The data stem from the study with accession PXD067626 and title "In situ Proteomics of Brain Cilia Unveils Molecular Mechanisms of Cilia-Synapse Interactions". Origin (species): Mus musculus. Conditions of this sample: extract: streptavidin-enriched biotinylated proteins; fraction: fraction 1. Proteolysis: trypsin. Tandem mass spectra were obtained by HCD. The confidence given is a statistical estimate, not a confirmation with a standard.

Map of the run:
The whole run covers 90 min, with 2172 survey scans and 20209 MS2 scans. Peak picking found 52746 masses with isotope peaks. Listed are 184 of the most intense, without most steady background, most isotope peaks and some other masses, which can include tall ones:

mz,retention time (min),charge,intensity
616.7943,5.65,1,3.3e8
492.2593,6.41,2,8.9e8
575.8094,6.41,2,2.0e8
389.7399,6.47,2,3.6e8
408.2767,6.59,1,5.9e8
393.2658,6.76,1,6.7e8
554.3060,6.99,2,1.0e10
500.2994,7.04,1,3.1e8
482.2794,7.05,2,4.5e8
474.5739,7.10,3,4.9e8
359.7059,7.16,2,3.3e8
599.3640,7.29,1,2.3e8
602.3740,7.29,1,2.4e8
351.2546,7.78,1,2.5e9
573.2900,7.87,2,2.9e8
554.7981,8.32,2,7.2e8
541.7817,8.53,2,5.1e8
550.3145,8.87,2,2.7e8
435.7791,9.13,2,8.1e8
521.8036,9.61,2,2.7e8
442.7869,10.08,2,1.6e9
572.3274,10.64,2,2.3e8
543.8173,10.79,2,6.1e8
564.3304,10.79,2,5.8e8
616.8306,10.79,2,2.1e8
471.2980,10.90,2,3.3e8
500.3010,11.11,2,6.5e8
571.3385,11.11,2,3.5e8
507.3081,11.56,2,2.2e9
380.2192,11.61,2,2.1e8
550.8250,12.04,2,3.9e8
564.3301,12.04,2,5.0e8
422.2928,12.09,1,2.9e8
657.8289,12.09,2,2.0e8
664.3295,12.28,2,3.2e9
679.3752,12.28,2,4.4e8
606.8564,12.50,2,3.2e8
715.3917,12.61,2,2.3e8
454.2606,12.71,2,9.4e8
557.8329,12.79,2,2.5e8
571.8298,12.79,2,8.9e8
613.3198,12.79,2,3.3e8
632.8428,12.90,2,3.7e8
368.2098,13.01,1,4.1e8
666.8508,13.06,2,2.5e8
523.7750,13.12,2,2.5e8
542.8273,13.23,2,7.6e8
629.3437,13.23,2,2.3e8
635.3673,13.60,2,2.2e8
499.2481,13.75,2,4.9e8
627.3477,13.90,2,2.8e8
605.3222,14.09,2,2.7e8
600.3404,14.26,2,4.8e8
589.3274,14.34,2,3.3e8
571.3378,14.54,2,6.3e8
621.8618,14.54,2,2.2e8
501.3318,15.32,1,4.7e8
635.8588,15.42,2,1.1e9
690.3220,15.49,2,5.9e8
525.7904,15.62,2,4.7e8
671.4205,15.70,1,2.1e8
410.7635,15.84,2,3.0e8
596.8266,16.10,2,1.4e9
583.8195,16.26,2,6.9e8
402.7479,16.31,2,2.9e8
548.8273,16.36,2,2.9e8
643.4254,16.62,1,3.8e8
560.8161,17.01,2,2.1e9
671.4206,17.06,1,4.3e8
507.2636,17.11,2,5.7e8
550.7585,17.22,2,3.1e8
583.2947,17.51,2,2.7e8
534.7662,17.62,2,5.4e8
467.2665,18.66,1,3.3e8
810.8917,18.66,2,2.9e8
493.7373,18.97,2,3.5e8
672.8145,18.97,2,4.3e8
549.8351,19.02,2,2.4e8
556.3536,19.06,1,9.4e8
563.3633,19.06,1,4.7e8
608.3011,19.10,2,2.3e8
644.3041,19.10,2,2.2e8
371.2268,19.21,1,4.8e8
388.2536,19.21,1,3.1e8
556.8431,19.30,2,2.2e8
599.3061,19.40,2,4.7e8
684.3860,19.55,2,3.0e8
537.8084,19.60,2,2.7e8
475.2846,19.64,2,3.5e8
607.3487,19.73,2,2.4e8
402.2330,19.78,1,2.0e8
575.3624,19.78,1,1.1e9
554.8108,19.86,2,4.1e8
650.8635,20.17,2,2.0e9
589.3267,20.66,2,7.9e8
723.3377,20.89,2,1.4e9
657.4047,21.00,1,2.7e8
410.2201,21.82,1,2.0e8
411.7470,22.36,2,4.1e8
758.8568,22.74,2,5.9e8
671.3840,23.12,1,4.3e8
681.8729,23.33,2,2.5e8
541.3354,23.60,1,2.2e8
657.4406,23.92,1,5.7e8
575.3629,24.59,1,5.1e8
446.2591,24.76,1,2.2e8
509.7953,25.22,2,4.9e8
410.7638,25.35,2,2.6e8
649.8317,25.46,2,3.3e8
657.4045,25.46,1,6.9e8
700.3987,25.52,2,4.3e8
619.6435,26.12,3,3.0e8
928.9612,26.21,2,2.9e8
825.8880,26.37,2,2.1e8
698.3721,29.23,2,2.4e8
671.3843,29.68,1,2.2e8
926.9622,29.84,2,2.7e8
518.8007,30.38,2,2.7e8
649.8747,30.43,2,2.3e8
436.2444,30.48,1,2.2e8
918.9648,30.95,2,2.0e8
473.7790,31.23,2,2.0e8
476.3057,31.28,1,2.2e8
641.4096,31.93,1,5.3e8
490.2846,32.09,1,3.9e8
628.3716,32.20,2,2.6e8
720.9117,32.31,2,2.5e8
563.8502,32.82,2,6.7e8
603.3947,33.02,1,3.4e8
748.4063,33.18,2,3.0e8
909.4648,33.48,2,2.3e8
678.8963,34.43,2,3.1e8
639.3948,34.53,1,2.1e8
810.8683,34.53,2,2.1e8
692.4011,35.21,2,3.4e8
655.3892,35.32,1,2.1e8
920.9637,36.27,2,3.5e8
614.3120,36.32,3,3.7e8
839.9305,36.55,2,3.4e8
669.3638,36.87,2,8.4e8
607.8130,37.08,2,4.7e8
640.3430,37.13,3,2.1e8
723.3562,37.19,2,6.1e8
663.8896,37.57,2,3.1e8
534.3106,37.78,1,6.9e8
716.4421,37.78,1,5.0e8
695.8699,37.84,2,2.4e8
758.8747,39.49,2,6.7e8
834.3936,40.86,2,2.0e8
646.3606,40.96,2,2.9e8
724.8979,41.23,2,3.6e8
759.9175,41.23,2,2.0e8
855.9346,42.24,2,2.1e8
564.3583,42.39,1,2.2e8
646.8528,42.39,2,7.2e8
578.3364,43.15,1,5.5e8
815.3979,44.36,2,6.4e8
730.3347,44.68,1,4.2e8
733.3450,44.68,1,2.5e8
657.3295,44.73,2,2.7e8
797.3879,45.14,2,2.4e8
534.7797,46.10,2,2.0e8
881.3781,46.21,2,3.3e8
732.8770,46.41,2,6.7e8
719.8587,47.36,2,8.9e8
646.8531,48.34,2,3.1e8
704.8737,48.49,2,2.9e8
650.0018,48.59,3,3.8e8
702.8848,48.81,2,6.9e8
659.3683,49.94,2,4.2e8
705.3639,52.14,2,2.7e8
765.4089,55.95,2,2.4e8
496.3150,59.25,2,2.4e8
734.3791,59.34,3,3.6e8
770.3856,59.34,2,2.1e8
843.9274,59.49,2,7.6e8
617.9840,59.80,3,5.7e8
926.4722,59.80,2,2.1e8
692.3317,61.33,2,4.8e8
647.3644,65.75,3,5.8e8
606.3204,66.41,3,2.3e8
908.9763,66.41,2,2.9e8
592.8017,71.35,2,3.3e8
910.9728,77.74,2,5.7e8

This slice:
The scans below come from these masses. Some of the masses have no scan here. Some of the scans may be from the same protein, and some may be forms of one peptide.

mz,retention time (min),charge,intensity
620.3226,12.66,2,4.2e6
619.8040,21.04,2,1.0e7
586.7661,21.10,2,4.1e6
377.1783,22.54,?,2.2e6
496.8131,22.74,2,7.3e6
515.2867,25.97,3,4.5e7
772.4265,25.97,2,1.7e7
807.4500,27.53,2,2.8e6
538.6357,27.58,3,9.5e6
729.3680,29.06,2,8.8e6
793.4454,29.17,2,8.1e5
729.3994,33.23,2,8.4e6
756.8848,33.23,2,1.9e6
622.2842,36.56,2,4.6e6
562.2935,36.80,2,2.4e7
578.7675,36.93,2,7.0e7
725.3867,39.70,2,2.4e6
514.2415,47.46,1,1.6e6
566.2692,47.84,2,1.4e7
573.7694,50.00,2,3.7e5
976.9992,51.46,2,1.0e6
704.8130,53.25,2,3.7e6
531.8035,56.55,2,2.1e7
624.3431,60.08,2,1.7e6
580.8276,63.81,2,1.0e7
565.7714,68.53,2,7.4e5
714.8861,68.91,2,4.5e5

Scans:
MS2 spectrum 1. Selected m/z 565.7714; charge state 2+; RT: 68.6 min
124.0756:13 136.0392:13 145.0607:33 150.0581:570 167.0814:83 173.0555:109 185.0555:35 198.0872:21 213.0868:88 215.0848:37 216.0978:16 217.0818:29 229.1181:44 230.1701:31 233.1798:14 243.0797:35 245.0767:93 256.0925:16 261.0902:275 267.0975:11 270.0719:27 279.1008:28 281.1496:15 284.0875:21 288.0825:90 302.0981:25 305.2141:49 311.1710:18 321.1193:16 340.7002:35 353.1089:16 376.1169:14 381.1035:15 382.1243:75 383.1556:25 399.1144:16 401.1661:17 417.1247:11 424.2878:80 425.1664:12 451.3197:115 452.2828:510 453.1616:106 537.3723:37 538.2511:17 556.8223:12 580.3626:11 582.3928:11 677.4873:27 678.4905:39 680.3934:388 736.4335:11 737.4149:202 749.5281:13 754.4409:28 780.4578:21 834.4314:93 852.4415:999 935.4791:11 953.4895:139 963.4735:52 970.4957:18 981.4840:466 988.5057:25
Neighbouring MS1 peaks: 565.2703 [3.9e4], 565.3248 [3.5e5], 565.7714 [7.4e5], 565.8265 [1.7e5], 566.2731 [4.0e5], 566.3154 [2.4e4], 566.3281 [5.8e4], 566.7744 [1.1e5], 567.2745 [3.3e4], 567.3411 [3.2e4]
Labelled peaks:
int(DG-CO)	145.0607
y1	150.0581
int(DG)	173.0555
int(DE-CO)	217.0818
int(LD)	229.1181
int(DE)	245.0767
y2-H2O	261.0902
y2	279.1008
int(GDE-H2O)	284.0875
int(DGD)	288.0825
int(GDE)	302.0981
tag ion	305.2141
y3-H2O	376.1169
int(LDGD)	401.1661
int(DGDE)	417.1247
a1	424.2878
b1	452.2828
a2	537.3723
b3	680.3934
b4	737.4149
b5-H2O	834.4314
b5	852.4415
a6	953.4895
b6-H2O	963.4735
b6	981.4840
Peptide: [TMTpro]-FLDGDEM [fairly high]
From: Chloride intracellular channel protein 4 (Clic4, Q9QYB1)

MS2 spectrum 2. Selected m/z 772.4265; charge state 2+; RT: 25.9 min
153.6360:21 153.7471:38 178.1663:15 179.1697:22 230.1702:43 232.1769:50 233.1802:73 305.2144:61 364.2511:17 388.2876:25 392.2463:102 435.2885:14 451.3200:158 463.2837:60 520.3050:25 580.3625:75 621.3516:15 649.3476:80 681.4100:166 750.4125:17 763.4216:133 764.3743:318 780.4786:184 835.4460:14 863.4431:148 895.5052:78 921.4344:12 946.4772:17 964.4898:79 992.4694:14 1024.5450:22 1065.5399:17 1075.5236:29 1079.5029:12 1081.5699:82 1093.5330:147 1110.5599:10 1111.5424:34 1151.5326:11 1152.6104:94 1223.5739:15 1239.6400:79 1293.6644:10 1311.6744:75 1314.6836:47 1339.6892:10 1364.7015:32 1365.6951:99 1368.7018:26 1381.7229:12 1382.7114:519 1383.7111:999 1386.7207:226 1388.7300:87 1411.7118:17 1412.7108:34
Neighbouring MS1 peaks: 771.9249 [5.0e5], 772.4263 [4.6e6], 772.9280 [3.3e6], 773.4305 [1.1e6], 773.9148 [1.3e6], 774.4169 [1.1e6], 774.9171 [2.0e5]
Labelled peaks:
tag ion	305.2144
a1	364.2511
b1	392.2463
a2	435.2885
y1	451.3200
b2	463.2837
b3	520.3050
y2	580.3625
a4	621.3516
b4	649.3476
y3	681.4100
p-H2O^2	763.4216
b5	764.3743
y4	780.4786
a6	835.4460
b6	863.4431
y5	895.5052
b7-H2O	946.4772
b7	964.4898
y6	1024.5450
a8	1065.5399
b8-H2O	1075.5236
y7	1081.5699
b8	1093.5330
y8	1152.6104
Peptide: [TMTpro]-SAGEDVTEK[TMTpro] [high]
From: Leucine-rich PPR motif-containing protein, mitochondrial (Lrpprc, Q6PB66)

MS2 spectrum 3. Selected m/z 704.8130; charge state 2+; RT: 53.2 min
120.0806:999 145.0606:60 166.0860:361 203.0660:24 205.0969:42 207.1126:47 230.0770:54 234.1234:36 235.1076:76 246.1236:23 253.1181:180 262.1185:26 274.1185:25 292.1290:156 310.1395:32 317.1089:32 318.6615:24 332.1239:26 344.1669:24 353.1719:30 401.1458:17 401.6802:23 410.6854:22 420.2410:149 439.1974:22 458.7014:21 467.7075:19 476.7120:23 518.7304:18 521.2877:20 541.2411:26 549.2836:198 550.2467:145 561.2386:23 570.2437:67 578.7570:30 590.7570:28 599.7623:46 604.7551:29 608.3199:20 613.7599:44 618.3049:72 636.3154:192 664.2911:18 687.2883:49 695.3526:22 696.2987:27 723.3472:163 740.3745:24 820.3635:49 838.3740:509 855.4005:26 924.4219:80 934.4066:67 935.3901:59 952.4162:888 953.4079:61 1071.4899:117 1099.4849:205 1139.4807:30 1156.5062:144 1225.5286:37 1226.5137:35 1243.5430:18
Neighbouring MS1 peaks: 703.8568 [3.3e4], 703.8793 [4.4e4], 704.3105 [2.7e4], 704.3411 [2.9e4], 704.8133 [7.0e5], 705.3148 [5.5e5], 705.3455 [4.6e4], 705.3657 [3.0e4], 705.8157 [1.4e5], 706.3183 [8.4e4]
Labelled peaks:
immonium F	120.0806
int(GS)	145.0606
y1	166.0860
int(SD)	203.0660
int(FG)	205.0969
int(DN)	230.0770
int(NF-CO)	234.1234
y2-H2O	235.1076
y2	253.1181
int(NF)	262.1185
y3-H2O	292.1290
y3	310.1395
int(SDN)	317.1089
b1	420.2410
y4-H2O	439.1974
a2	521.2877
b2	549.2836
a3	608.3199
b3-H2O	618.3049
b3	636.3154
a4	695.3526
p-NH3^2	696.2987
b4	723.3472
b5-H2O	820.3635
b5	838.3740
a6	924.4219
b6-H2O	934.4066
b6-NH3	935.3901
b6	952.4162
a7	1071.4899
b7	1099.4849
b8-NH3	1139.4807
b8	1156.5062
b9-H2O	1225.5286
b9-NH3	1226.5137
b9	1243.5430
Peptide: [TMTpro]-DESSDNFGSF [high]
From: Leucine-rich PPR motif-containing protein, mitochondrial (Lrpprc, Q6PB66)

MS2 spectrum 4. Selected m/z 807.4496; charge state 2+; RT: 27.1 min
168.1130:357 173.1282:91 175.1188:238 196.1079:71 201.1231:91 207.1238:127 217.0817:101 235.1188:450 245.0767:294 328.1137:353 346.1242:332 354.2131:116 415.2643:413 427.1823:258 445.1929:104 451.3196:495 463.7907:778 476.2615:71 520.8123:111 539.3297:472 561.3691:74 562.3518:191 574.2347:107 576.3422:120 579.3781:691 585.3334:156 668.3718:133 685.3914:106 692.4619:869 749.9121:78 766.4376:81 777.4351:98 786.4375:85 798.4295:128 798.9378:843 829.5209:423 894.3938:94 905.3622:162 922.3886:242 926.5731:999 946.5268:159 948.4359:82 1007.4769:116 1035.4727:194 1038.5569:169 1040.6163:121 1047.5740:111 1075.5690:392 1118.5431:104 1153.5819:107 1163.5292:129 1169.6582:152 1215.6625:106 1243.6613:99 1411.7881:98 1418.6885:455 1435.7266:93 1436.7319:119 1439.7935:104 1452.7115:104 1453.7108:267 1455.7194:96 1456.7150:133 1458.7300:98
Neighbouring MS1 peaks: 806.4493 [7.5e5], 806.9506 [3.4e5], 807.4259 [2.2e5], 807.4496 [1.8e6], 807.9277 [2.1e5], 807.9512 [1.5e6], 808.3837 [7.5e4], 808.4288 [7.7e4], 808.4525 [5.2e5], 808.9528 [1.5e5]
Labelled peaks:
y1	175.1188
y3-NH3	354.2131
int(EEPA)	427.1823
y5	539.3297
b2	576.3422
y6	668.3718
p-NH3^2	798.9378
b5	946.5268
y9	1038.5569
a6	1047.5740
b6	1075.5690
y10	1153.5819
a8	1215.6625
b8	1243.6613
Peptide: [TMTpro]-RDLQEEPAPVR [high]
From: Leucine-rich PPR motif-containing protein, mitochondrial (Lrpprc, Q6PB66)

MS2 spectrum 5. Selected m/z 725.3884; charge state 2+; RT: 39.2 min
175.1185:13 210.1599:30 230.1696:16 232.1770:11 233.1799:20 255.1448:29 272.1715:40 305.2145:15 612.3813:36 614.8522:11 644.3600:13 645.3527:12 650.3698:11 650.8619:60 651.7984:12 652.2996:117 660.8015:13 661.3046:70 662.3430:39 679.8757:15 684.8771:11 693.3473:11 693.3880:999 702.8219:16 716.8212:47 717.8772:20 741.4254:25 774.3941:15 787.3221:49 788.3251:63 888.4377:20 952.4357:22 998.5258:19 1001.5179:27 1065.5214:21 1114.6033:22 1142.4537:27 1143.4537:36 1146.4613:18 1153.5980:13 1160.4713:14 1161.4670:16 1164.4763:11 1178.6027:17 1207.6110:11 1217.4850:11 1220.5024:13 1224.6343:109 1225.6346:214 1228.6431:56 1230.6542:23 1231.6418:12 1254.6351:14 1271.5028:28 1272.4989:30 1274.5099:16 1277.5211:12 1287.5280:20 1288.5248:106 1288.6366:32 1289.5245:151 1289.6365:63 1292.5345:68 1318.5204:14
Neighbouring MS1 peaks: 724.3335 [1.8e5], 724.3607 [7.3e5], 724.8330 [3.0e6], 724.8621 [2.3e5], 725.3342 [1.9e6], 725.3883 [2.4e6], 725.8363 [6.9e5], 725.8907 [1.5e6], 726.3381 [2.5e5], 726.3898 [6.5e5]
Labelled peaks:
y1	175.1185
y2-NH3	255.1448
y2	272.1715
tag ion	305.2145
y5	612.3813
b3-CH4SO	645.3527
p-CH4SO^2	693.3880
y6	741.4254
b4-CH4SO	774.3941
b5-CH4SO	888.4377
b5	952.4357
y8	998.5258
b6-CH4SO	1001.5179
b6	1065.5214
b7-CH4SO	1114.6033
b7	1178.6027
Peptide: [TMTpro]-M[Oxidation]QEENIIPR [fairly high]
From: Leucine-rich PPR motif-containing protein, mitochondrial (Lrpprc, Q6PB66)

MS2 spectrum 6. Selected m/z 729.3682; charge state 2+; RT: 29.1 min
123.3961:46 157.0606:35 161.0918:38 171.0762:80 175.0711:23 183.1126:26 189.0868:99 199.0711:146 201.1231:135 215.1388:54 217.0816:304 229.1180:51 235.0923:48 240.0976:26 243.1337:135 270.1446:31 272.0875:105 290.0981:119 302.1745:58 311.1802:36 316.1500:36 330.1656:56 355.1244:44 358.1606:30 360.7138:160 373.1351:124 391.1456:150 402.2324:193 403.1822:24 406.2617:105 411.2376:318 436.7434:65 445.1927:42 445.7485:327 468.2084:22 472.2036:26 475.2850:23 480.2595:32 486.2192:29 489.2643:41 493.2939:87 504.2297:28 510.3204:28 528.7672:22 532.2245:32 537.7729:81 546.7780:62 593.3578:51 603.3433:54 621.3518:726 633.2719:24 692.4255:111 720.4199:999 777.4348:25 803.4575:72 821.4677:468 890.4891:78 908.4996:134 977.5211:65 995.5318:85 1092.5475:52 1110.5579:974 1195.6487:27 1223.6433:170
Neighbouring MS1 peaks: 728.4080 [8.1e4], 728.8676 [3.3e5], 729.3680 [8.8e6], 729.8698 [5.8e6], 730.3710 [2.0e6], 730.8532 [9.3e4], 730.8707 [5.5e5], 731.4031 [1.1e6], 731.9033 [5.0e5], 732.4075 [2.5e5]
Labelled peaks:
int(SS-H2O)	157.0606
int(TS-CO)	161.0918
int(TS-H2O)	171.0762
int(SS)	175.0711
int(VT-H2O)	183.1126
int(TS)	189.0868
int(VT)	201.1231
int(LE-CO)	215.1388
y2-H2O	217.0816
int(DL)	229.1180
y2	235.0923
int(LE)	243.1337
int(SSD-H2O)	272.0875
int(SSD)	290.0981
int(SDL)	316.1500
y3-H2O	330.1656
int(DLE)	358.1606
int(TSSD)	391.1456
int(SSDL)	403.1822
b1	406.2617
y4-H2O	445.1927
b2-H2O	475.2850
b2	493.2939
y5-H2O	532.2245
a3	593.3578
b3-H2O	603.3433
b3	621.3518
a4	692.4255
b4	720.4199
b5-H2O	803.4575
b5	821.4677
b6-H2O	890.4891
b6	908.4996
b7-H2O	977.5211
b7	995.5318
b8-H2O	1092.5475
b8	1110.5579
a9	1195.6487
b9	1223.6433
Peptide: [TMTpro]-TSQVTSSDLES [high]
From: Leucine-rich PPR motif-containing protein, mitochondrial (Lrpprc, Q6PB66)

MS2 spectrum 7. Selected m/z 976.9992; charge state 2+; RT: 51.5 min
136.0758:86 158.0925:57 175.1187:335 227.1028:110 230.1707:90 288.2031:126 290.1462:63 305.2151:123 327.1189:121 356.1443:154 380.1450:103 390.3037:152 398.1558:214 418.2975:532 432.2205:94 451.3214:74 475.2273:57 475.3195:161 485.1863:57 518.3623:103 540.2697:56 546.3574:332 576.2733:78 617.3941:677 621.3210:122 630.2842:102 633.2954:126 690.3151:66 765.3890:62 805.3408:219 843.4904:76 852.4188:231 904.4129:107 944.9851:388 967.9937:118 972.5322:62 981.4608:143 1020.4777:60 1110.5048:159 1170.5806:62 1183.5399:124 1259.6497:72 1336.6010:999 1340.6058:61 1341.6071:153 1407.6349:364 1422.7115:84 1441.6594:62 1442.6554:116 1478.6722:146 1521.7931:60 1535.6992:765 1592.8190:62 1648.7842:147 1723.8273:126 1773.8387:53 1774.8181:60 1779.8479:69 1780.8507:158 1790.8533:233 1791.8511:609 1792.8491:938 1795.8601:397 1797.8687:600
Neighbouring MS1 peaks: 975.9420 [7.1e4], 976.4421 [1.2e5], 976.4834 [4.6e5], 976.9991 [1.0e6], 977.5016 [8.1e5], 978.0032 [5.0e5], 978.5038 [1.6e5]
Labelled peaks:
immonium Y	136.0758
y1-NH3	158.0925
y1	175.1187
int(PE)	227.1028
tag ion	305.2151
int(PEE)	356.1443
a1	390.3037
b1	418.2975
y4	432.2205
b2	475.3195
int(PEEE)	485.1863
a3	518.3623
b3	546.3574
b4	617.3941
y7	765.3890
b6	843.4904
y8	852.4188
p-H2O^2	967.9937
b7	972.5322
y9	981.4608
y10	1110.5048
b10	1259.6497
y12	1336.6010
y13	1407.6349
b11	1422.7115
y14	1478.6722
y15	1535.6992
b13	1592.8190
Peptide: [TMTpro]-LGAAPEEESAYVAGER [high]
From: NSFL1 cofactor p47 (Nsfl1c, Q9CZ44)

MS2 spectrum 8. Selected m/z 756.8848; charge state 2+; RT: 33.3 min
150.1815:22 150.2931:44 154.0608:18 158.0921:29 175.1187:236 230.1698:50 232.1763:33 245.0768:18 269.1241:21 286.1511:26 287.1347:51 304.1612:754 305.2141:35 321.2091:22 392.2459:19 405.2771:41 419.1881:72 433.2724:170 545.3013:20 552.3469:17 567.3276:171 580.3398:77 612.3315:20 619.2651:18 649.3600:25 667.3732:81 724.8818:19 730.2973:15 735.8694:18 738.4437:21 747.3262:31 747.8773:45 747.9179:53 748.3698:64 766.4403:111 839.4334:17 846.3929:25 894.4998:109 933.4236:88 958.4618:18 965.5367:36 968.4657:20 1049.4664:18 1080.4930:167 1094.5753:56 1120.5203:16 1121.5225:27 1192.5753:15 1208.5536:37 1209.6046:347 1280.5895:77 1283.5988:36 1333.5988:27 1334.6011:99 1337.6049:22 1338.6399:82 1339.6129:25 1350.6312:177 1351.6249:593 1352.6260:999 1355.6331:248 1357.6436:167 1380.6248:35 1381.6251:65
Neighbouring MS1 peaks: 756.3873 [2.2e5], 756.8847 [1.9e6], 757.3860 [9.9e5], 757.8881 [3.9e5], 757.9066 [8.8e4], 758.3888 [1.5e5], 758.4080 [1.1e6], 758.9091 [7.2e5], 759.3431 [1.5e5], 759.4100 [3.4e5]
Labelled peaks:
y1-NH3	158.0921
y1	175.1187
int(ED)	245.0768
y2-H2O	286.1511
y2-NH3	287.1347
y2	304.1612
tag ion	305.2141
a1	405.2771
y3	419.1881
b1	433.2724
a2	552.3469
b2	580.3398
y5	619.2651
b3-H2O	649.3600
b3	667.3732
y6-NH3	730.2973
a4	738.4437
y6	747.3262
p-H2O^2	747.8773
p-NH3^2	748.3698
b4	766.4403
y7	846.3929
b5	894.4998
y8	933.4236
b6	965.5367
y9	1080.4930
b7	1094.5753
b8-NH3	1192.5753
b8	1209.6046
b9	1338.6399
Peptide: [TMTpro]-QFSVQAEDER [high]
From: E3 ubiquitin-protein ligase TRIP12 (Trip12, G5E870)

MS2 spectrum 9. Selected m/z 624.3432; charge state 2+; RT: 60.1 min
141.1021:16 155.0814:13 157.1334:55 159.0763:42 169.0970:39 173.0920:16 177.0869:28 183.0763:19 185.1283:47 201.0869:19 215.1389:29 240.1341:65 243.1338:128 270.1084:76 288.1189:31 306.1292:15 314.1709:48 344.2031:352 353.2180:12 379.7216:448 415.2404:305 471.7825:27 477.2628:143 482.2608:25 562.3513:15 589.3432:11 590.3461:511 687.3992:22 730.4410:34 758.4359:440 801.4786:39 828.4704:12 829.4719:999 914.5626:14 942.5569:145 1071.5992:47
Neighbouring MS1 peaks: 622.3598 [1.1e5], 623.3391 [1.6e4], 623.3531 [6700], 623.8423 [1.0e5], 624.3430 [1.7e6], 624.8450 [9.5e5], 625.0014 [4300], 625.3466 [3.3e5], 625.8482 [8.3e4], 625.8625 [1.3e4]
Labelled peaks:
int(PA-CO)	141.1021
int(AL-CO)	157.1334
y2-H2O	159.0763
int(PA)	169.0970
int(EA-CO)	173.0920
y2	177.0869
int(EA-H2O)	183.0763
int(AL)	185.1283
int(EA)	201.0869
int(LE-CO)	215.1389
int(PAA)	240.1341
int(LE)	243.1338
y3-H2O	288.1189
y3	306.1292
int(ALE)	314.1709
int(LPAA)	353.2180
b2	477.2628
int(PAALE)	482.2608
a3	562.3513
b3	590.3461
b4	687.3992
a5	730.4410
b5	758.4359
a6	801.4786
b6	829.4719
a7	914.5626
b7	942.5569
b8	1071.5992
Peptide: [TMTpro]-GDLPAALEAS [high]
From: Leucine-rich PPR motif-containing protein, mitochondrial (Lrpprc, Q6PB66)

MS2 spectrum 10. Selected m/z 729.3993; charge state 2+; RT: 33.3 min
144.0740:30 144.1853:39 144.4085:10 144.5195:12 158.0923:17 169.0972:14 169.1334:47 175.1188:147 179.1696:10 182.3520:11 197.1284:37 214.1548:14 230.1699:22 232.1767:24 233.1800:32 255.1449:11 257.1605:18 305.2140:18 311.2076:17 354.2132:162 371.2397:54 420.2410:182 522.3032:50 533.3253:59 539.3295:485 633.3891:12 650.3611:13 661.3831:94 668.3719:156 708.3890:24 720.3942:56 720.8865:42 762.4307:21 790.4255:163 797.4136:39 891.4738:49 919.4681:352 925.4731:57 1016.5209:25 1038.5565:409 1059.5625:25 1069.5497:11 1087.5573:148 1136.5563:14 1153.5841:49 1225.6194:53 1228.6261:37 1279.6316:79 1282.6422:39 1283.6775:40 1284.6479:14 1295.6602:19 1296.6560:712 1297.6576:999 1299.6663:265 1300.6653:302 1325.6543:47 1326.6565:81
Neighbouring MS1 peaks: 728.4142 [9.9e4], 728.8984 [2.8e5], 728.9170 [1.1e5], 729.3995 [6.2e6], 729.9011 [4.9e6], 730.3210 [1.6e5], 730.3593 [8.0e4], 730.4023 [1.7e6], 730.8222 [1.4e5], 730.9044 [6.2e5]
Compared with scan 4, the neutral mass is about 156.10 Da lighter. The peaks in common include that scan's y1, y5, y6 and y9. Shifted by that mass: that scan's b2 to 420.2410 (b1 here), b5 to 790.4255 (b4 here), b6 to 919.4681 (b5 here), b8 to 1087.5573 (b7 here).
Labelled peaks:
y1-NH3	158.0923
int(PA)	169.0972
int(PV-CO)	169.1334
y1	175.1188
int(PV)	197.1284
y2-NH3	257.1605
tag ion	305.2140
y3-NH3	354.2132
y3	371.2397
b1	420.2410
y5-NH3	522.3032
b2	533.3253
y5	539.3295
a3	633.3891
y6-H2O	650.3611
b3	661.3831
y6	668.3719
p-H2O^2	720.3942
p-NH3^2	720.8865
a4	762.4307
b4	790.4255
y7	797.4136
a5	891.4738
b5	919.4681
y8	925.4731
b6	1016.5209
y9	1038.5565
a7	1059.5625
b7-H2O	1069.5497
b7	1087.5573
b9	1283.6775
Peptide: [TMTpro]-DLQEEPAPVR [high]
From: Leucine-rich PPR motif-containing protein, mitochondrial (Lrpprc, Q6PB66)

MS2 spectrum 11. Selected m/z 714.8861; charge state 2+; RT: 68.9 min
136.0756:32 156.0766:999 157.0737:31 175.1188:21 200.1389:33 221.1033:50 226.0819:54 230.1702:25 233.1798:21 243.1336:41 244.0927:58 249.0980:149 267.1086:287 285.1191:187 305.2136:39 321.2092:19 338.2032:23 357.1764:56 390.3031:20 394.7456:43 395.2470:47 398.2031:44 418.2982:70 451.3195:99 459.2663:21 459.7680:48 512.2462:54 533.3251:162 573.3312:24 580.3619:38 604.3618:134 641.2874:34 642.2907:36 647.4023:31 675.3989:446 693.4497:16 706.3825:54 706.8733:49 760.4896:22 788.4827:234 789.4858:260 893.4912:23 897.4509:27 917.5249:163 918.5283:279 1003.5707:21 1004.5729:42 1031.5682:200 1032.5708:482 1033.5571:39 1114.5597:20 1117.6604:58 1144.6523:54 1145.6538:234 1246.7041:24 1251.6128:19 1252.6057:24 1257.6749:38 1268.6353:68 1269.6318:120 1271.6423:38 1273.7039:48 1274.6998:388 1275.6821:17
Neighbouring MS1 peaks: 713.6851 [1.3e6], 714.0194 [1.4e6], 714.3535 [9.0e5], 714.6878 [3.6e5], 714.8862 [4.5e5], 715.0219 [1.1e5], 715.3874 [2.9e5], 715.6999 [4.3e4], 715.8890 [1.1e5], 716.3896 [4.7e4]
Labelled peaks:
y1	156.0766
int(EN-H2O)	226.0819
int(IE)	243.1336
int(EN)	244.0927
y2-H2O	267.1086
y2	285.1191
tag ion	305.2136
int(IEN)	357.1764
a1	390.3031
y3	398.2031
b1	418.2982
y4	512.2462
b2	533.3251
b3	604.3618
y5	641.2874
a4	647.4023
b4	675.3989
a5	760.4896
b5	788.4827
b6	917.5249
a7	1003.5707
b7	1031.5682
b8	1144.6523
b9	1273.7039
Peptide: [TMTpro]-LDAAIENIEH [high]
From: Leucine-rich PPR motif-containing protein, mitochondrial (Lrpprc, Q6PB66)

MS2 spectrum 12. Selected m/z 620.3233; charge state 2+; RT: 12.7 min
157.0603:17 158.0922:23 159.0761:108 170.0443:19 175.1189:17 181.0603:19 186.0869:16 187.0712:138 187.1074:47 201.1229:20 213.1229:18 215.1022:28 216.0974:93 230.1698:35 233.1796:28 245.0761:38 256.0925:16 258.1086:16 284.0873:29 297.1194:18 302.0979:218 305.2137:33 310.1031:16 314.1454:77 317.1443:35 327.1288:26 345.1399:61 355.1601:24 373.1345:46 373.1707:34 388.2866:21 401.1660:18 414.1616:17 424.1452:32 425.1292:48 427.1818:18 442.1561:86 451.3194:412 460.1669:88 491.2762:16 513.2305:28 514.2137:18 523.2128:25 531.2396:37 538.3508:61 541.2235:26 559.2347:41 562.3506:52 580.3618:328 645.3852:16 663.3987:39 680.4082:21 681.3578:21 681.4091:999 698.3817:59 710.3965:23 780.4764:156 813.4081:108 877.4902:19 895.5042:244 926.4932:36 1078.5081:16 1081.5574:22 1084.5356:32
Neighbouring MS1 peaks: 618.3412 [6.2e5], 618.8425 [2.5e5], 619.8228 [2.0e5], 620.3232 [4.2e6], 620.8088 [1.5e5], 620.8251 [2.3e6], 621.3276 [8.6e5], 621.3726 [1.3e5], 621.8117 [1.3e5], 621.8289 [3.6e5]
Against scan 2, this peptide measures about 304.21 Da lighter. Recurring here: scan 2's y1, y2, y3, y4 and y5. Shifted by that mass: that scan's b2 to 159.0761, b3 to 216.0974, b4 to 345.1399, b5 to 460.1669, b6 to 559.2347.
Labelled peaks:
b2	159.0761
int(GE)	187.0712
int(DV-CO)	187.1074
int(VT)	201.1229
int(DV)	215.1022
b3	216.0974
int(ED)	245.0761
int(AGE)	258.1086
int(GED-H2O)	284.0873
int(GED)	302.0979
tag ion	305.2137
a4	317.1443
b4-H2O	327.1288
b4	345.1399
int(AGED)	373.1345
int(GEDV)	401.1660
b5-H2O	442.1561
y1	451.3194
b5	460.1669
a6	531.2396
b6-H2O	541.2235
b6	559.2347
y2-H2O	562.3506
y2	580.3618
y3-H2O	663.3987
y3	681.4091
y4	780.4764
y5-H2O	877.4902
y5	895.5042
Peptide: SAGEDVTEK[TMTpro] [high]
From: Leucine-rich PPR motif-containing protein, mitochondrial (Lrpprc, Q6PB66)

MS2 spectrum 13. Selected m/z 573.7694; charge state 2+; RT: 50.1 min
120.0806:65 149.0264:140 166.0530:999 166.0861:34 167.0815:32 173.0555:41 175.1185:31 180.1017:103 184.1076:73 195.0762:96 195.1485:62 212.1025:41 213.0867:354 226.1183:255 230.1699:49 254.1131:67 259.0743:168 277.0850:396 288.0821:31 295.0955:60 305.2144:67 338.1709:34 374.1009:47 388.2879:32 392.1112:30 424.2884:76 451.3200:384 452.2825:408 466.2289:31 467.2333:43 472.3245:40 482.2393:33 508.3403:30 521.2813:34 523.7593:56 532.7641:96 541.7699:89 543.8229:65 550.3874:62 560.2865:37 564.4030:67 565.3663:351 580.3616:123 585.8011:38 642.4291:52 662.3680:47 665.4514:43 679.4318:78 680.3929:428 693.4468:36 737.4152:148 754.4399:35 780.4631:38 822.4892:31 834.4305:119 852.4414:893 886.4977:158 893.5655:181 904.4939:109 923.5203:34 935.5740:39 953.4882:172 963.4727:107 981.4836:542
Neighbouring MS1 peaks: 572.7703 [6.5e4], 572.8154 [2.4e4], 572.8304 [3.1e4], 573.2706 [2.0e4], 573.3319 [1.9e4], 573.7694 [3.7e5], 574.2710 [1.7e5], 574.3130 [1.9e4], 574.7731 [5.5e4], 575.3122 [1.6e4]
Relative to scan 1, the neutral mass is about 16.00 Da heavier. Shared peaks include scan 1's b1, b3, b4, b5 and b6. Moved by the same mass: that scan's y1 to 166.0530, y2 to 295.0955.
Labelled peaks:
immonium F	120.0806
y1	166.0530
int(DG)	173.0555
y2-H2O	277.0850
int(DGD)	288.0821
y2	295.0955
tag ion	305.2144
y3-H2O	392.1112
a1	424.2884
b1	452.2825
p-CH4SO^2	541.7699
b2	565.3663
b3	680.3929
b4	737.4152
b5-H2O	834.4305
b5	852.4414
a6	953.4882
b6-H2O	963.4727
b6	981.4836
Peptide: [TMTpro]-FLDGDEM[Oxidation] [high]
From: Chloride intracellular channel protein 4 (Clic4, Q9QYB1)

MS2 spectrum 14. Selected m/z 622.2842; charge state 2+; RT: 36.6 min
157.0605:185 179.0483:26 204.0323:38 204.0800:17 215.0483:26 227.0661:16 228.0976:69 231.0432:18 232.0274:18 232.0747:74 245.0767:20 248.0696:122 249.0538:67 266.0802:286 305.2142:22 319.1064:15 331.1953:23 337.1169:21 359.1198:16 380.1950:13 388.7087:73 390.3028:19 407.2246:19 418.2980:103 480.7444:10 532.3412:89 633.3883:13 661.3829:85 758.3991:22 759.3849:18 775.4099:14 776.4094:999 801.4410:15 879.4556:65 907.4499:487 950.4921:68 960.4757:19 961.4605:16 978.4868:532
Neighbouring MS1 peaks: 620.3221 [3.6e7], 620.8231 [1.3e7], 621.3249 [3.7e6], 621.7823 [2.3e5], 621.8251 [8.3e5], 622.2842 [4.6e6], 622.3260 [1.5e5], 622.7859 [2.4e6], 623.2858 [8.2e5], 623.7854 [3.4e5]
Labelled peaks:
int(AC[Carbamidomethyl]-CO)	204.0800
int(ED-H2O)	227.0661
int(AC[Carbamidomethyl])	232.0747
int(ED)	245.0767
y2-H2O	248.0696
y2	266.0802
tag ion	305.2142
y3-H2O	319.1064
y3	337.1169
int(NED)	359.1198
a1	390.3028
b1	418.2980
b2	532.3412
a3	633.3883
b3	661.3829
b4-H2O	758.3991
b4-NH3	759.3849
b4	776.4094
a5	879.4556
b5	907.4499
a6	950.4921
b6-H2O	960.4757
b6-NH3	961.4605
b6	978.4868
Peptide: [TMTpro]-LNEDMAC[Carbamidomethyl]S [high]
From: Proteasome subunit alpha type-4 (Psma4, Q9R1P0)

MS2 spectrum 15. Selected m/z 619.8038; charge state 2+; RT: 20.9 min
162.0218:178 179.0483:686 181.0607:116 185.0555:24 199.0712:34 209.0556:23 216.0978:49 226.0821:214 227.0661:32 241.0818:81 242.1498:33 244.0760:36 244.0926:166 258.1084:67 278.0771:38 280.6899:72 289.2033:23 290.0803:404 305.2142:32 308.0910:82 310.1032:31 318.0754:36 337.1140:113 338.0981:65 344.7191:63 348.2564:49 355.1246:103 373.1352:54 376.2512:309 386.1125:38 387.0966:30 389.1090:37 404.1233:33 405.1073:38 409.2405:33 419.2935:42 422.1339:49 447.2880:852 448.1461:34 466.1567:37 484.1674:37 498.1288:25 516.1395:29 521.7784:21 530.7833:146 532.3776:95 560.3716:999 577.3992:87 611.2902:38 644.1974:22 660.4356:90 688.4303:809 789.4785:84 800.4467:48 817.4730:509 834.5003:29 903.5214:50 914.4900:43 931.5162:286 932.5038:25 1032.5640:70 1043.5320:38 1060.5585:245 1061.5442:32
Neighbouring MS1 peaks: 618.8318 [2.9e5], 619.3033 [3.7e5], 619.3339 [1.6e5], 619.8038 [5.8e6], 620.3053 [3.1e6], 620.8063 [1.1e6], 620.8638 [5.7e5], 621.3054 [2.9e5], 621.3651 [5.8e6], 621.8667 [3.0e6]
Labelled peaks:
y1	179.0483
int(EN-CO)	216.0978
int(EN-H2O)	226.0821
int(LQ)	242.1498
int(EN)	244.0926
int(QE)	258.1084
y2-H2O	290.0803
tag ion	305.2142
y2	308.0910
a1	348.2564
int(ENE-H2O)	355.1246
int(ENE)	373.1352
b1	376.2512
y3-H2O	404.1233
y3-NH3	405.1073
a2	419.2935
y3	422.1339
b2	447.2880
a3	532.3776
b3	560.3716
p-NH3^2	611.2902
a4	660.4356
b4	688.4303
a5	789.4785
b5-NH3	800.4467
b5	817.4730
a6	903.5214
b6-NH3	914.4900
b6	931.5162
a7	1032.5640
b7-NH3	1043.5320
b7	1060.5585
Peptide: [TMTpro]-AALQENEC[Carbamidomethyl] [high]
From: Leucine-rich PPR motif-containing protein, mitochondrial (Lrpprc, Q6PB66)

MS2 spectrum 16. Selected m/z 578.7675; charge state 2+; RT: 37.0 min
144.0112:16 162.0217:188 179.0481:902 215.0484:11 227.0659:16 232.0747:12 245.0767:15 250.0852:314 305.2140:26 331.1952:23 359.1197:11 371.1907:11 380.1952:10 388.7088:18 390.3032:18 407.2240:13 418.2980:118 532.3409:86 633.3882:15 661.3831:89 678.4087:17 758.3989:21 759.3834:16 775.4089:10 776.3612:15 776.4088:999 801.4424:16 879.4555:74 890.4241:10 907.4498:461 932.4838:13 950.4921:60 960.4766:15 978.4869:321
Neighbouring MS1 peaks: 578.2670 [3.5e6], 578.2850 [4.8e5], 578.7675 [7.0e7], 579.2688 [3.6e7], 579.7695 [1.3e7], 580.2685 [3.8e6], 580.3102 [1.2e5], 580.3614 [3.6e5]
Compared with scan 14, the neutral mass is about 87.03 Da lighter. Recurring here: that scan's b1, b2, b3, b4, b5 and b6. Moved by the same mass: scan 14's y2 to 179.0481 (y1 here), y3 to 250.0852 (y2 here).
Labelled peaks:
y1	179.0481
int(ED-H2O)	227.0659
y2-H2O	232.0747
int(ED)	245.0767
y2	250.0852
tag ion	305.2140
int(NED)	359.1197
a1	390.3032
b1	418.2980
b2	532.3409
a3	633.3882
b3	661.3831
b4-H2O	758.3989
b4-NH3	759.3834
b4	776.4088
a5	879.4555
b5-NH3	890.4241
b5	907.4498
a6	950.4921
b6-H2O	960.4766
b6	978.4869
Peptide: [TMTpro]-LNEDMAC[Carbamidomethyl] [high]
From: Proteasome subunit alpha type-4 (Psma4, Q9R1P0)

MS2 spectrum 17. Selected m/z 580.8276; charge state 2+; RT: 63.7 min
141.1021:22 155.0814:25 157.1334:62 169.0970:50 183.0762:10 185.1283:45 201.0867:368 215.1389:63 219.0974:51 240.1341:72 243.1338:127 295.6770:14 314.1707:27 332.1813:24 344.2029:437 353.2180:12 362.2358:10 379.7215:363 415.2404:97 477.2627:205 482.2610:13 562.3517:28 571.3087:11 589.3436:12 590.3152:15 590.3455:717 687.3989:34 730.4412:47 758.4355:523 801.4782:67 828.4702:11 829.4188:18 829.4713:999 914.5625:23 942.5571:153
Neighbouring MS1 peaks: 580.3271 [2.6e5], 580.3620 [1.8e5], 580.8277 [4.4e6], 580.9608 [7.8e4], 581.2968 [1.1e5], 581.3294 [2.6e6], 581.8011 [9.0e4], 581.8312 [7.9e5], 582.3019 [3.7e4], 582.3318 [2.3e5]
Relative to scan 9, this peptide measures about 87.03 Da lighter. Recurring here: scan 9's b2, b3, b4, b5, b6 and b7. Shifted by that mass: that scan's y3 to 219.0974 (y2 here).
Labelled peaks:
int(PA-CO)	141.1021
int(AL-CO)	157.1334
int(PA)	169.0970
int(AL)	185.1283
y2-H2O	201.0867
int(LE-CO)	215.1389
y2	219.0974
int(PAA)	240.1341
int(LE)	243.1338
y3-H2O	314.1707
y3	332.1813
int(LPAA)	353.2180
b1	362.2358
b2	477.2627
int(PAALE)	482.2610
a3	562.3517
y6	571.3087
b3	590.3455
b4	687.3989
a5	730.4412
b5	758.4355
a6	801.4782
b6	829.4713
a7	914.5625
b7	942.5571
Peptide: [TMTpro]-GDLPAALEA [high]
From: Leucine-rich PPR motif-containing protein, mitochondrial (Lrpprc, Q6PB66)

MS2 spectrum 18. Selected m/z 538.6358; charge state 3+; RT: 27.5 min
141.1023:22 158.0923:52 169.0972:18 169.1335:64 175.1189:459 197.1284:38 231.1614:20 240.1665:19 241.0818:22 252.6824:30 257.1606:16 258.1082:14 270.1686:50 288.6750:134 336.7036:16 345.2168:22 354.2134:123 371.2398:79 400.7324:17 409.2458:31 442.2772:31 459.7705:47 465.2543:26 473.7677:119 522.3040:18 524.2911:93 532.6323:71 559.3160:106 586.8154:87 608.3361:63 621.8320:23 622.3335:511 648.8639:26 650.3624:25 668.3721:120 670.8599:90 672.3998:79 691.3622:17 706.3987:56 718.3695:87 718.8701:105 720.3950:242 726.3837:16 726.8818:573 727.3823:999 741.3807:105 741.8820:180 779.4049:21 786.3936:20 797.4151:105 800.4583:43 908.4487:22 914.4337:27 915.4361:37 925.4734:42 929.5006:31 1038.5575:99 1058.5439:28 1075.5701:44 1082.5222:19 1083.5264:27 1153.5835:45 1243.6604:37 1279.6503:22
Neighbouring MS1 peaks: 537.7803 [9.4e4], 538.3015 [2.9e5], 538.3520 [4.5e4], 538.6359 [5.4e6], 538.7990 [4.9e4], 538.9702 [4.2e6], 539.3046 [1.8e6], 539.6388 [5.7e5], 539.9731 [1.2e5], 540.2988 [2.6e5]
The same neutral mass as scan 4, at another charge and at about the same time. Recurring here: scan 4's b6, b8, y1, y6, y9 and y10.
Labelled peaks:
int(PA-CO)	141.1023
y1-NH3	158.0923
int(PA)	169.0972
int(PV-CO)	169.1335
y1	175.1189
int(PV)	197.1284
b1^2	231.1614
y2-NH3	257.1606
int(QE)	258.1082
y5^2	270.1686
b2^2	288.6750
b3-NH3^2	336.7036
b3^2	345.2168
y3-NH3	354.2134
y3	371.2398
b4-NH3^2	400.7324
b4^2	409.2458
y4	442.2772
b5-NH3^2	465.2543
b5^2	473.7677
y5-NH3	522.3040
p-H2O^3	532.6323
b2-NH3	559.3160
b7^2	586.8154
b8^2	622.3335
y6-H2O	650.3624
y6	668.3721
b9^2	670.8599
b3-NH3	672.3998
b10^2	720.3950
y7-H2O	779.4049
y7	797.4151
b4-NH3	800.4583
y8-NH3	908.4487
y8	925.4734
b5-NH3	929.5006
y9	1038.5575
b6-NH3	1058.5439
b6	1075.5701
y10	1153.5835
b8	1243.6604
Peptide: [TMTpro]-RDLQEEPAPVR [high]
From: Leucine-rich PPR motif-containing protein, mitochondrial (Lrpprc, Q6PB66)

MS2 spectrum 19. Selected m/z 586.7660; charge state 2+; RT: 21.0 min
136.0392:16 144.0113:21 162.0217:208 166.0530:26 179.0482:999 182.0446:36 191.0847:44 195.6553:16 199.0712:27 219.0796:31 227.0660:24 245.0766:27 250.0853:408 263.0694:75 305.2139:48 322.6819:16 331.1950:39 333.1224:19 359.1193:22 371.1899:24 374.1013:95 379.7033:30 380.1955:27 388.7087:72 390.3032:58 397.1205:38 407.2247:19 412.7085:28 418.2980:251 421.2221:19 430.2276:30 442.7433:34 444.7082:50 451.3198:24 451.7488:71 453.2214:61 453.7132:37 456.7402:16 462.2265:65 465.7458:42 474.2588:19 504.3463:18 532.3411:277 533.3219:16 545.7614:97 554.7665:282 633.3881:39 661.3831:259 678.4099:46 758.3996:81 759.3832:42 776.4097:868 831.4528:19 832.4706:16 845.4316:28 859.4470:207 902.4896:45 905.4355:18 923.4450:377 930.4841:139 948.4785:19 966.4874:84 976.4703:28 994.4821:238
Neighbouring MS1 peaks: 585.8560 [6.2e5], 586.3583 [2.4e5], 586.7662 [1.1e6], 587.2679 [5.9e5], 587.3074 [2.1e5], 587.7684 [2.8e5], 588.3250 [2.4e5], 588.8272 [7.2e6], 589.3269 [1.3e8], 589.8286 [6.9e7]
Against scan 16, this peptide measures about 16.00 Da heavier. The peaks in common include scan 16's b1, b2, b3, b4, y1 and y2. Shifted by that mass: scan 16's b5 to 923.4450, b6 to 994.4821.
Labelled peaks:
y1	179.0482
int(M[Oxidation]A-CO)	191.0847
int(M[Oxidation]A)	219.0796
int(ED-H2O)	227.0660
int(ED)	245.0766
y2	250.0853
int(DM[Oxidation])	263.0694
tag ion	305.2139
y3-CH4SO	333.1224
int(NED)	359.1193
a1	390.3032
y3	397.1205
b1	418.2980
a2	504.3463
b2	532.3411
p-CH4SO^2	554.7665
a3	633.3881
b3	661.3831
b4-H2O	758.3996
b4-NH3	759.3832
b4	776.4097
b5-CH4SO	859.4470
b5-H2O	905.4355
b5	923.4450
b6-CH4SO	930.4841
a6	966.4874
b6-H2O	976.4703
b6	994.4821
Peptide: [TMTpro]-LNEDM[Oxidation]AC[Carbamidomethyl] [high]
From: Proteasome subunit alpha type-4 (Psma4, Q9R1P0)

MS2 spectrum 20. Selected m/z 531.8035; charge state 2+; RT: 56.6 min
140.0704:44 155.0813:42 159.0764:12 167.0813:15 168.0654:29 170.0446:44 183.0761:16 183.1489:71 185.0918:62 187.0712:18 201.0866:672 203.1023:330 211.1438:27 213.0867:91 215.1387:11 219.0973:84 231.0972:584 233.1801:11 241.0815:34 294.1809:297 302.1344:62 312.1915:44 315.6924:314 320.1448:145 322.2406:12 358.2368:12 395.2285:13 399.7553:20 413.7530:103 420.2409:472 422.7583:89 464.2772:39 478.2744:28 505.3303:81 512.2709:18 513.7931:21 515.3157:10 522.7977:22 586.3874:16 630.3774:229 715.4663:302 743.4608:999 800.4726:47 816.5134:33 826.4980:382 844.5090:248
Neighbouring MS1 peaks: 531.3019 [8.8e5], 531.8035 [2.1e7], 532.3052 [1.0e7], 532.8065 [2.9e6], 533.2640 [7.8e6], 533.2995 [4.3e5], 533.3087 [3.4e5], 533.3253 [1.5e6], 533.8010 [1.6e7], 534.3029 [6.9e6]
Labelled peaks:
int(LP-CO)	183.1489
y2-H2O	201.0866
int(TE-CO)	203.1023
int(LP)	211.1438
int(TE-H2O)	213.0867
int(IT)	215.1387
y2	219.0973
int(TE)	231.0972
int(PIT-H2O)	294.1809
y3-H2O	302.1344
int(PIT)	312.1915
y3	320.1448
b1	420.2409
a2	505.3303
y5-H2O	512.2709
b2-H2O	515.3157
p-H2O^2	522.7977
b3	630.3774
a4	715.4663
b4	743.4608
a5	816.5134
b5-H2O	826.4980
b5	844.5090
Peptide: [TMTpro]-DLPITEA [fairly high]
From: Leucine-rich PPR motif-containing protein, mitochondrial (Lrpprc, Q6PB66)

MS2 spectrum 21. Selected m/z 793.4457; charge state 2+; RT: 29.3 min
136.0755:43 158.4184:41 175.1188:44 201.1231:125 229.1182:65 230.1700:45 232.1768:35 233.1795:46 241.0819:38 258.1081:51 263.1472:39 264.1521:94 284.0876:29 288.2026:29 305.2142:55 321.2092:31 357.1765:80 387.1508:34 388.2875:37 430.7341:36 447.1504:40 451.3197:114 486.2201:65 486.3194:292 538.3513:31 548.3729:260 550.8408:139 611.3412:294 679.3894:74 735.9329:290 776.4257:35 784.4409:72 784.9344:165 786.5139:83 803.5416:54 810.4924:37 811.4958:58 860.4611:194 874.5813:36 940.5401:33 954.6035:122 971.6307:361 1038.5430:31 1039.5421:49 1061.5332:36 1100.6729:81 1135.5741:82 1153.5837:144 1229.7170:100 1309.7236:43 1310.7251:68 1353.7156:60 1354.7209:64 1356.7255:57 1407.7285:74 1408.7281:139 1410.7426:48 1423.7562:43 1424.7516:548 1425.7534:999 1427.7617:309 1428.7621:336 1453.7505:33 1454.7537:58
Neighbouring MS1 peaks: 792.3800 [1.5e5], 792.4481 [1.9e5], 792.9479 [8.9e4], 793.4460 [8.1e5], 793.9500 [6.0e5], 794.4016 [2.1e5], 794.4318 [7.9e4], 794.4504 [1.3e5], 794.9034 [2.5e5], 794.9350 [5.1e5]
Labelled peaks:
a2	201.1231
b2	229.1182
tag ion	305.2142
b3	357.1765
int(QEE)	387.1508
y1	451.3197
b4	486.2201
y6^2	486.3194
y7^2	550.8408
y9^2	679.3894
y10^2	735.9329
p-H2O^2	784.4409
p-NH3^2	784.9344
y4-NH3	786.5139
y4	803.5416
y5	874.5813
y6-NH3	954.6035
y6	971.6307
y7	1100.6729
b10	1135.5741
y8	1229.7170
Peptide: DLQEEPAPVRK[TMTpro] [high]
From: Leucine-rich PPR motif-containing protein, mitochondrial (Lrpprc, Q6PB66)

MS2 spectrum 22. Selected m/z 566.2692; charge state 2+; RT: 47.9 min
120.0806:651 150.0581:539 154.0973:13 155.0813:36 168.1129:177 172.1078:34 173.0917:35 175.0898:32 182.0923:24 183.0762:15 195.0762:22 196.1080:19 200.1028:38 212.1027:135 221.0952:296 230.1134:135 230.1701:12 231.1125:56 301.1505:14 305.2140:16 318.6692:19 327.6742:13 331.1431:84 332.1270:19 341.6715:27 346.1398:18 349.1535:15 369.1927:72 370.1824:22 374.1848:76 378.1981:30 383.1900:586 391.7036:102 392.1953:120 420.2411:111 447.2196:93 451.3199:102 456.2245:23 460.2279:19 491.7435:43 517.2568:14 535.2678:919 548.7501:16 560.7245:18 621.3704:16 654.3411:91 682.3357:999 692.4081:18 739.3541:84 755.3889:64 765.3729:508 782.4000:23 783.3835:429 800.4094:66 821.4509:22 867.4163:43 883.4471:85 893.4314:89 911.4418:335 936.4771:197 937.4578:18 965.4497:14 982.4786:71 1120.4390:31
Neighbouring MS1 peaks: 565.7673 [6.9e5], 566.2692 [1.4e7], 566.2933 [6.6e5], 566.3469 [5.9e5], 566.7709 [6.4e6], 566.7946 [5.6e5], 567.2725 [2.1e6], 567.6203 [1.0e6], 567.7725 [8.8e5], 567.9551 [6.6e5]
Labelled peaks:
immonium F	120.0806
y1	150.0581
int(QA-CO)	172.1078
int(QA)	200.1028
int(TQ-H2O)	212.1027
y2	221.0952
int(TQ)	230.1134
int(TQA)	301.1505
tag ion	305.2140
y3-H2O	331.1431
y3-NH3	332.1270
y3	349.1535
b1	420.2411
b2-H2O	517.2568
b2	535.2678
a3	654.3411
b3	682.3357
a4	755.3889
b4-H2O	765.3729
b4	783.3835
a5	883.4471
b5-H2O	893.4314
b5	911.4418
b6-NH3	965.4497
b6	982.4786
Peptide: [TMTpro]-DDFTQAM [high]
From: Leucine-rich PPR motif-containing protein, mitochondrial (Lrpprc, Q6PB66)

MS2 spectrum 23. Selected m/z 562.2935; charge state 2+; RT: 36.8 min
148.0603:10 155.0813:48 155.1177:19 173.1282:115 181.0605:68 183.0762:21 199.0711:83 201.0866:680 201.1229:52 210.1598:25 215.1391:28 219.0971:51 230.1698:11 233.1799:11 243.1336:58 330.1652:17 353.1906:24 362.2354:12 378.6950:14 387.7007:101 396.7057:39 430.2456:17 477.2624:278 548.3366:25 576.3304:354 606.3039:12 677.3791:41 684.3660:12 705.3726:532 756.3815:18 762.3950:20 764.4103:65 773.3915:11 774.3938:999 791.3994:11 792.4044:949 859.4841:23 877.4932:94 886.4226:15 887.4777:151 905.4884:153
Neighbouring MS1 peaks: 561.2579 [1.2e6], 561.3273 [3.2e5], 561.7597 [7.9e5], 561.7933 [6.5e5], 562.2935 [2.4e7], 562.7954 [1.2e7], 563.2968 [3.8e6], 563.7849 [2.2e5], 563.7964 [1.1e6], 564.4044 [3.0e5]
Labelled peaks:
int(SI-CO)	173.1282
y2-H2O	201.0866
int(SI)	201.1229
int(IE-CO)	215.1391
y2	219.0971
int(IE)	243.1336
int(ESI)	330.1652
b1	362.2354
b2	477.2624
a3	548.3366
b3	576.3304
a4	677.3791
b4	705.3726
a5	764.4103
b5-H2O	774.3938
b5	792.4044
a6	877.4932
b6-H2O	887.4777
b6	905.4884
Peptide: [TMTpro]-GDVESIEA [high]
From: Leucine-rich PPR motif-containing protein, mitochondrial (Lrpprc, Q6PB66)

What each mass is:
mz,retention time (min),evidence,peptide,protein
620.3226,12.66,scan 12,SAGEDVTEK[TMTpro],Lrpprc
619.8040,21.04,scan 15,[TMTpro]-AALQENEC[Carbamidomethyl],Lrpprc
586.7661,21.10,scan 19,[TMTpro]-LNEDM[Oxidation]AC[Carbamidomethyl],Psma4
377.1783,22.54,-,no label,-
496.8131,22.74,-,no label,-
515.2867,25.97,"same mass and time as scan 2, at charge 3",[TMTpro]-SAGEDVTEK[TMTpro],Lrpprc
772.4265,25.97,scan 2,[TMTpro]-SAGEDVTEK[TMTpro],Lrpprc
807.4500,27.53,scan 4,[TMTpro]-RDLQEEPAPVR,Lrpprc
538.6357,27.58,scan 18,[TMTpro]-RDLQEEPAPVR,Lrpprc
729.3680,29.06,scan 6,[TMTpro]-TSQVTSSDLES,Lrpprc
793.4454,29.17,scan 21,DLQEEPAPVRK[TMTpro],Lrpprc
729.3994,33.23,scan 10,[TMTpro]-DLQEEPAPVR,Lrpprc
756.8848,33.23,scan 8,[TMTpro]-QFSVQAEDER,Trip12
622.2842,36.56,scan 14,[TMTpro]-LNEDMAC[Carbamidomethyl]S,Psma4
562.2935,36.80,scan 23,[TMTpro]-GDVESIEA,Lrpprc
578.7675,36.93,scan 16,[TMTpro]-LNEDMAC[Carbamidomethyl],Psma4
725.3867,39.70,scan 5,[TMTpro]-M[Oxidation]QEENIIPR,Lrpprc
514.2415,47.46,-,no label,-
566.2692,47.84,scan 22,[TMTpro]-DDFTQAM,Lrpprc
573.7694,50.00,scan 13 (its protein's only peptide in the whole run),[TMTpro]-FLDGDEM[Oxidation],Clic4 (rests on one peptide)
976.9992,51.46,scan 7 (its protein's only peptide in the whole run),[TMTpro]-LGAAPEEESAYVAGER,Nsfl1c (rests on one peptide)
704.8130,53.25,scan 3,[TMTpro]-DESSDNFGSF,Lrpprc
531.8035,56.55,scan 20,[TMTpro]-DLPITEA,Lrpprc
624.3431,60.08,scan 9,[TMTpro]-GDLPAALEAS,Lrpprc
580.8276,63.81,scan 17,[TMTpro]-GDLPAALEA,Lrpprc
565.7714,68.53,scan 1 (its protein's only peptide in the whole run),[TMTpro]-FLDGDEM,Clic4 (rests on one peptide)
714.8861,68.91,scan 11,[TMTpro]-LDAAIENIEH,Lrpprc

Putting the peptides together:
- Scans 2, 3, 4, 5, 6, 9, 10, 11, 12, 15, 17, 18, 20, 21, 22 and 23: 14 peptides of Leucine-rich PPR motif-containing protein, mitochondrial (Lrpprc, Q6PB66). These scans cover residues 66-77, 226-232, 365-374, 492-499, 655-665, 835-844, 980-988, 1028-1036, 1080-1086, 1152-1159 and 1191-1200 of its 1392 residues.
- Scans 14, 16 and 19: 2 peptides of Proteasome subunit alpha type-4 (Psma4, Q9R1P0). These scans cover residues 68-75 of its 261 residues.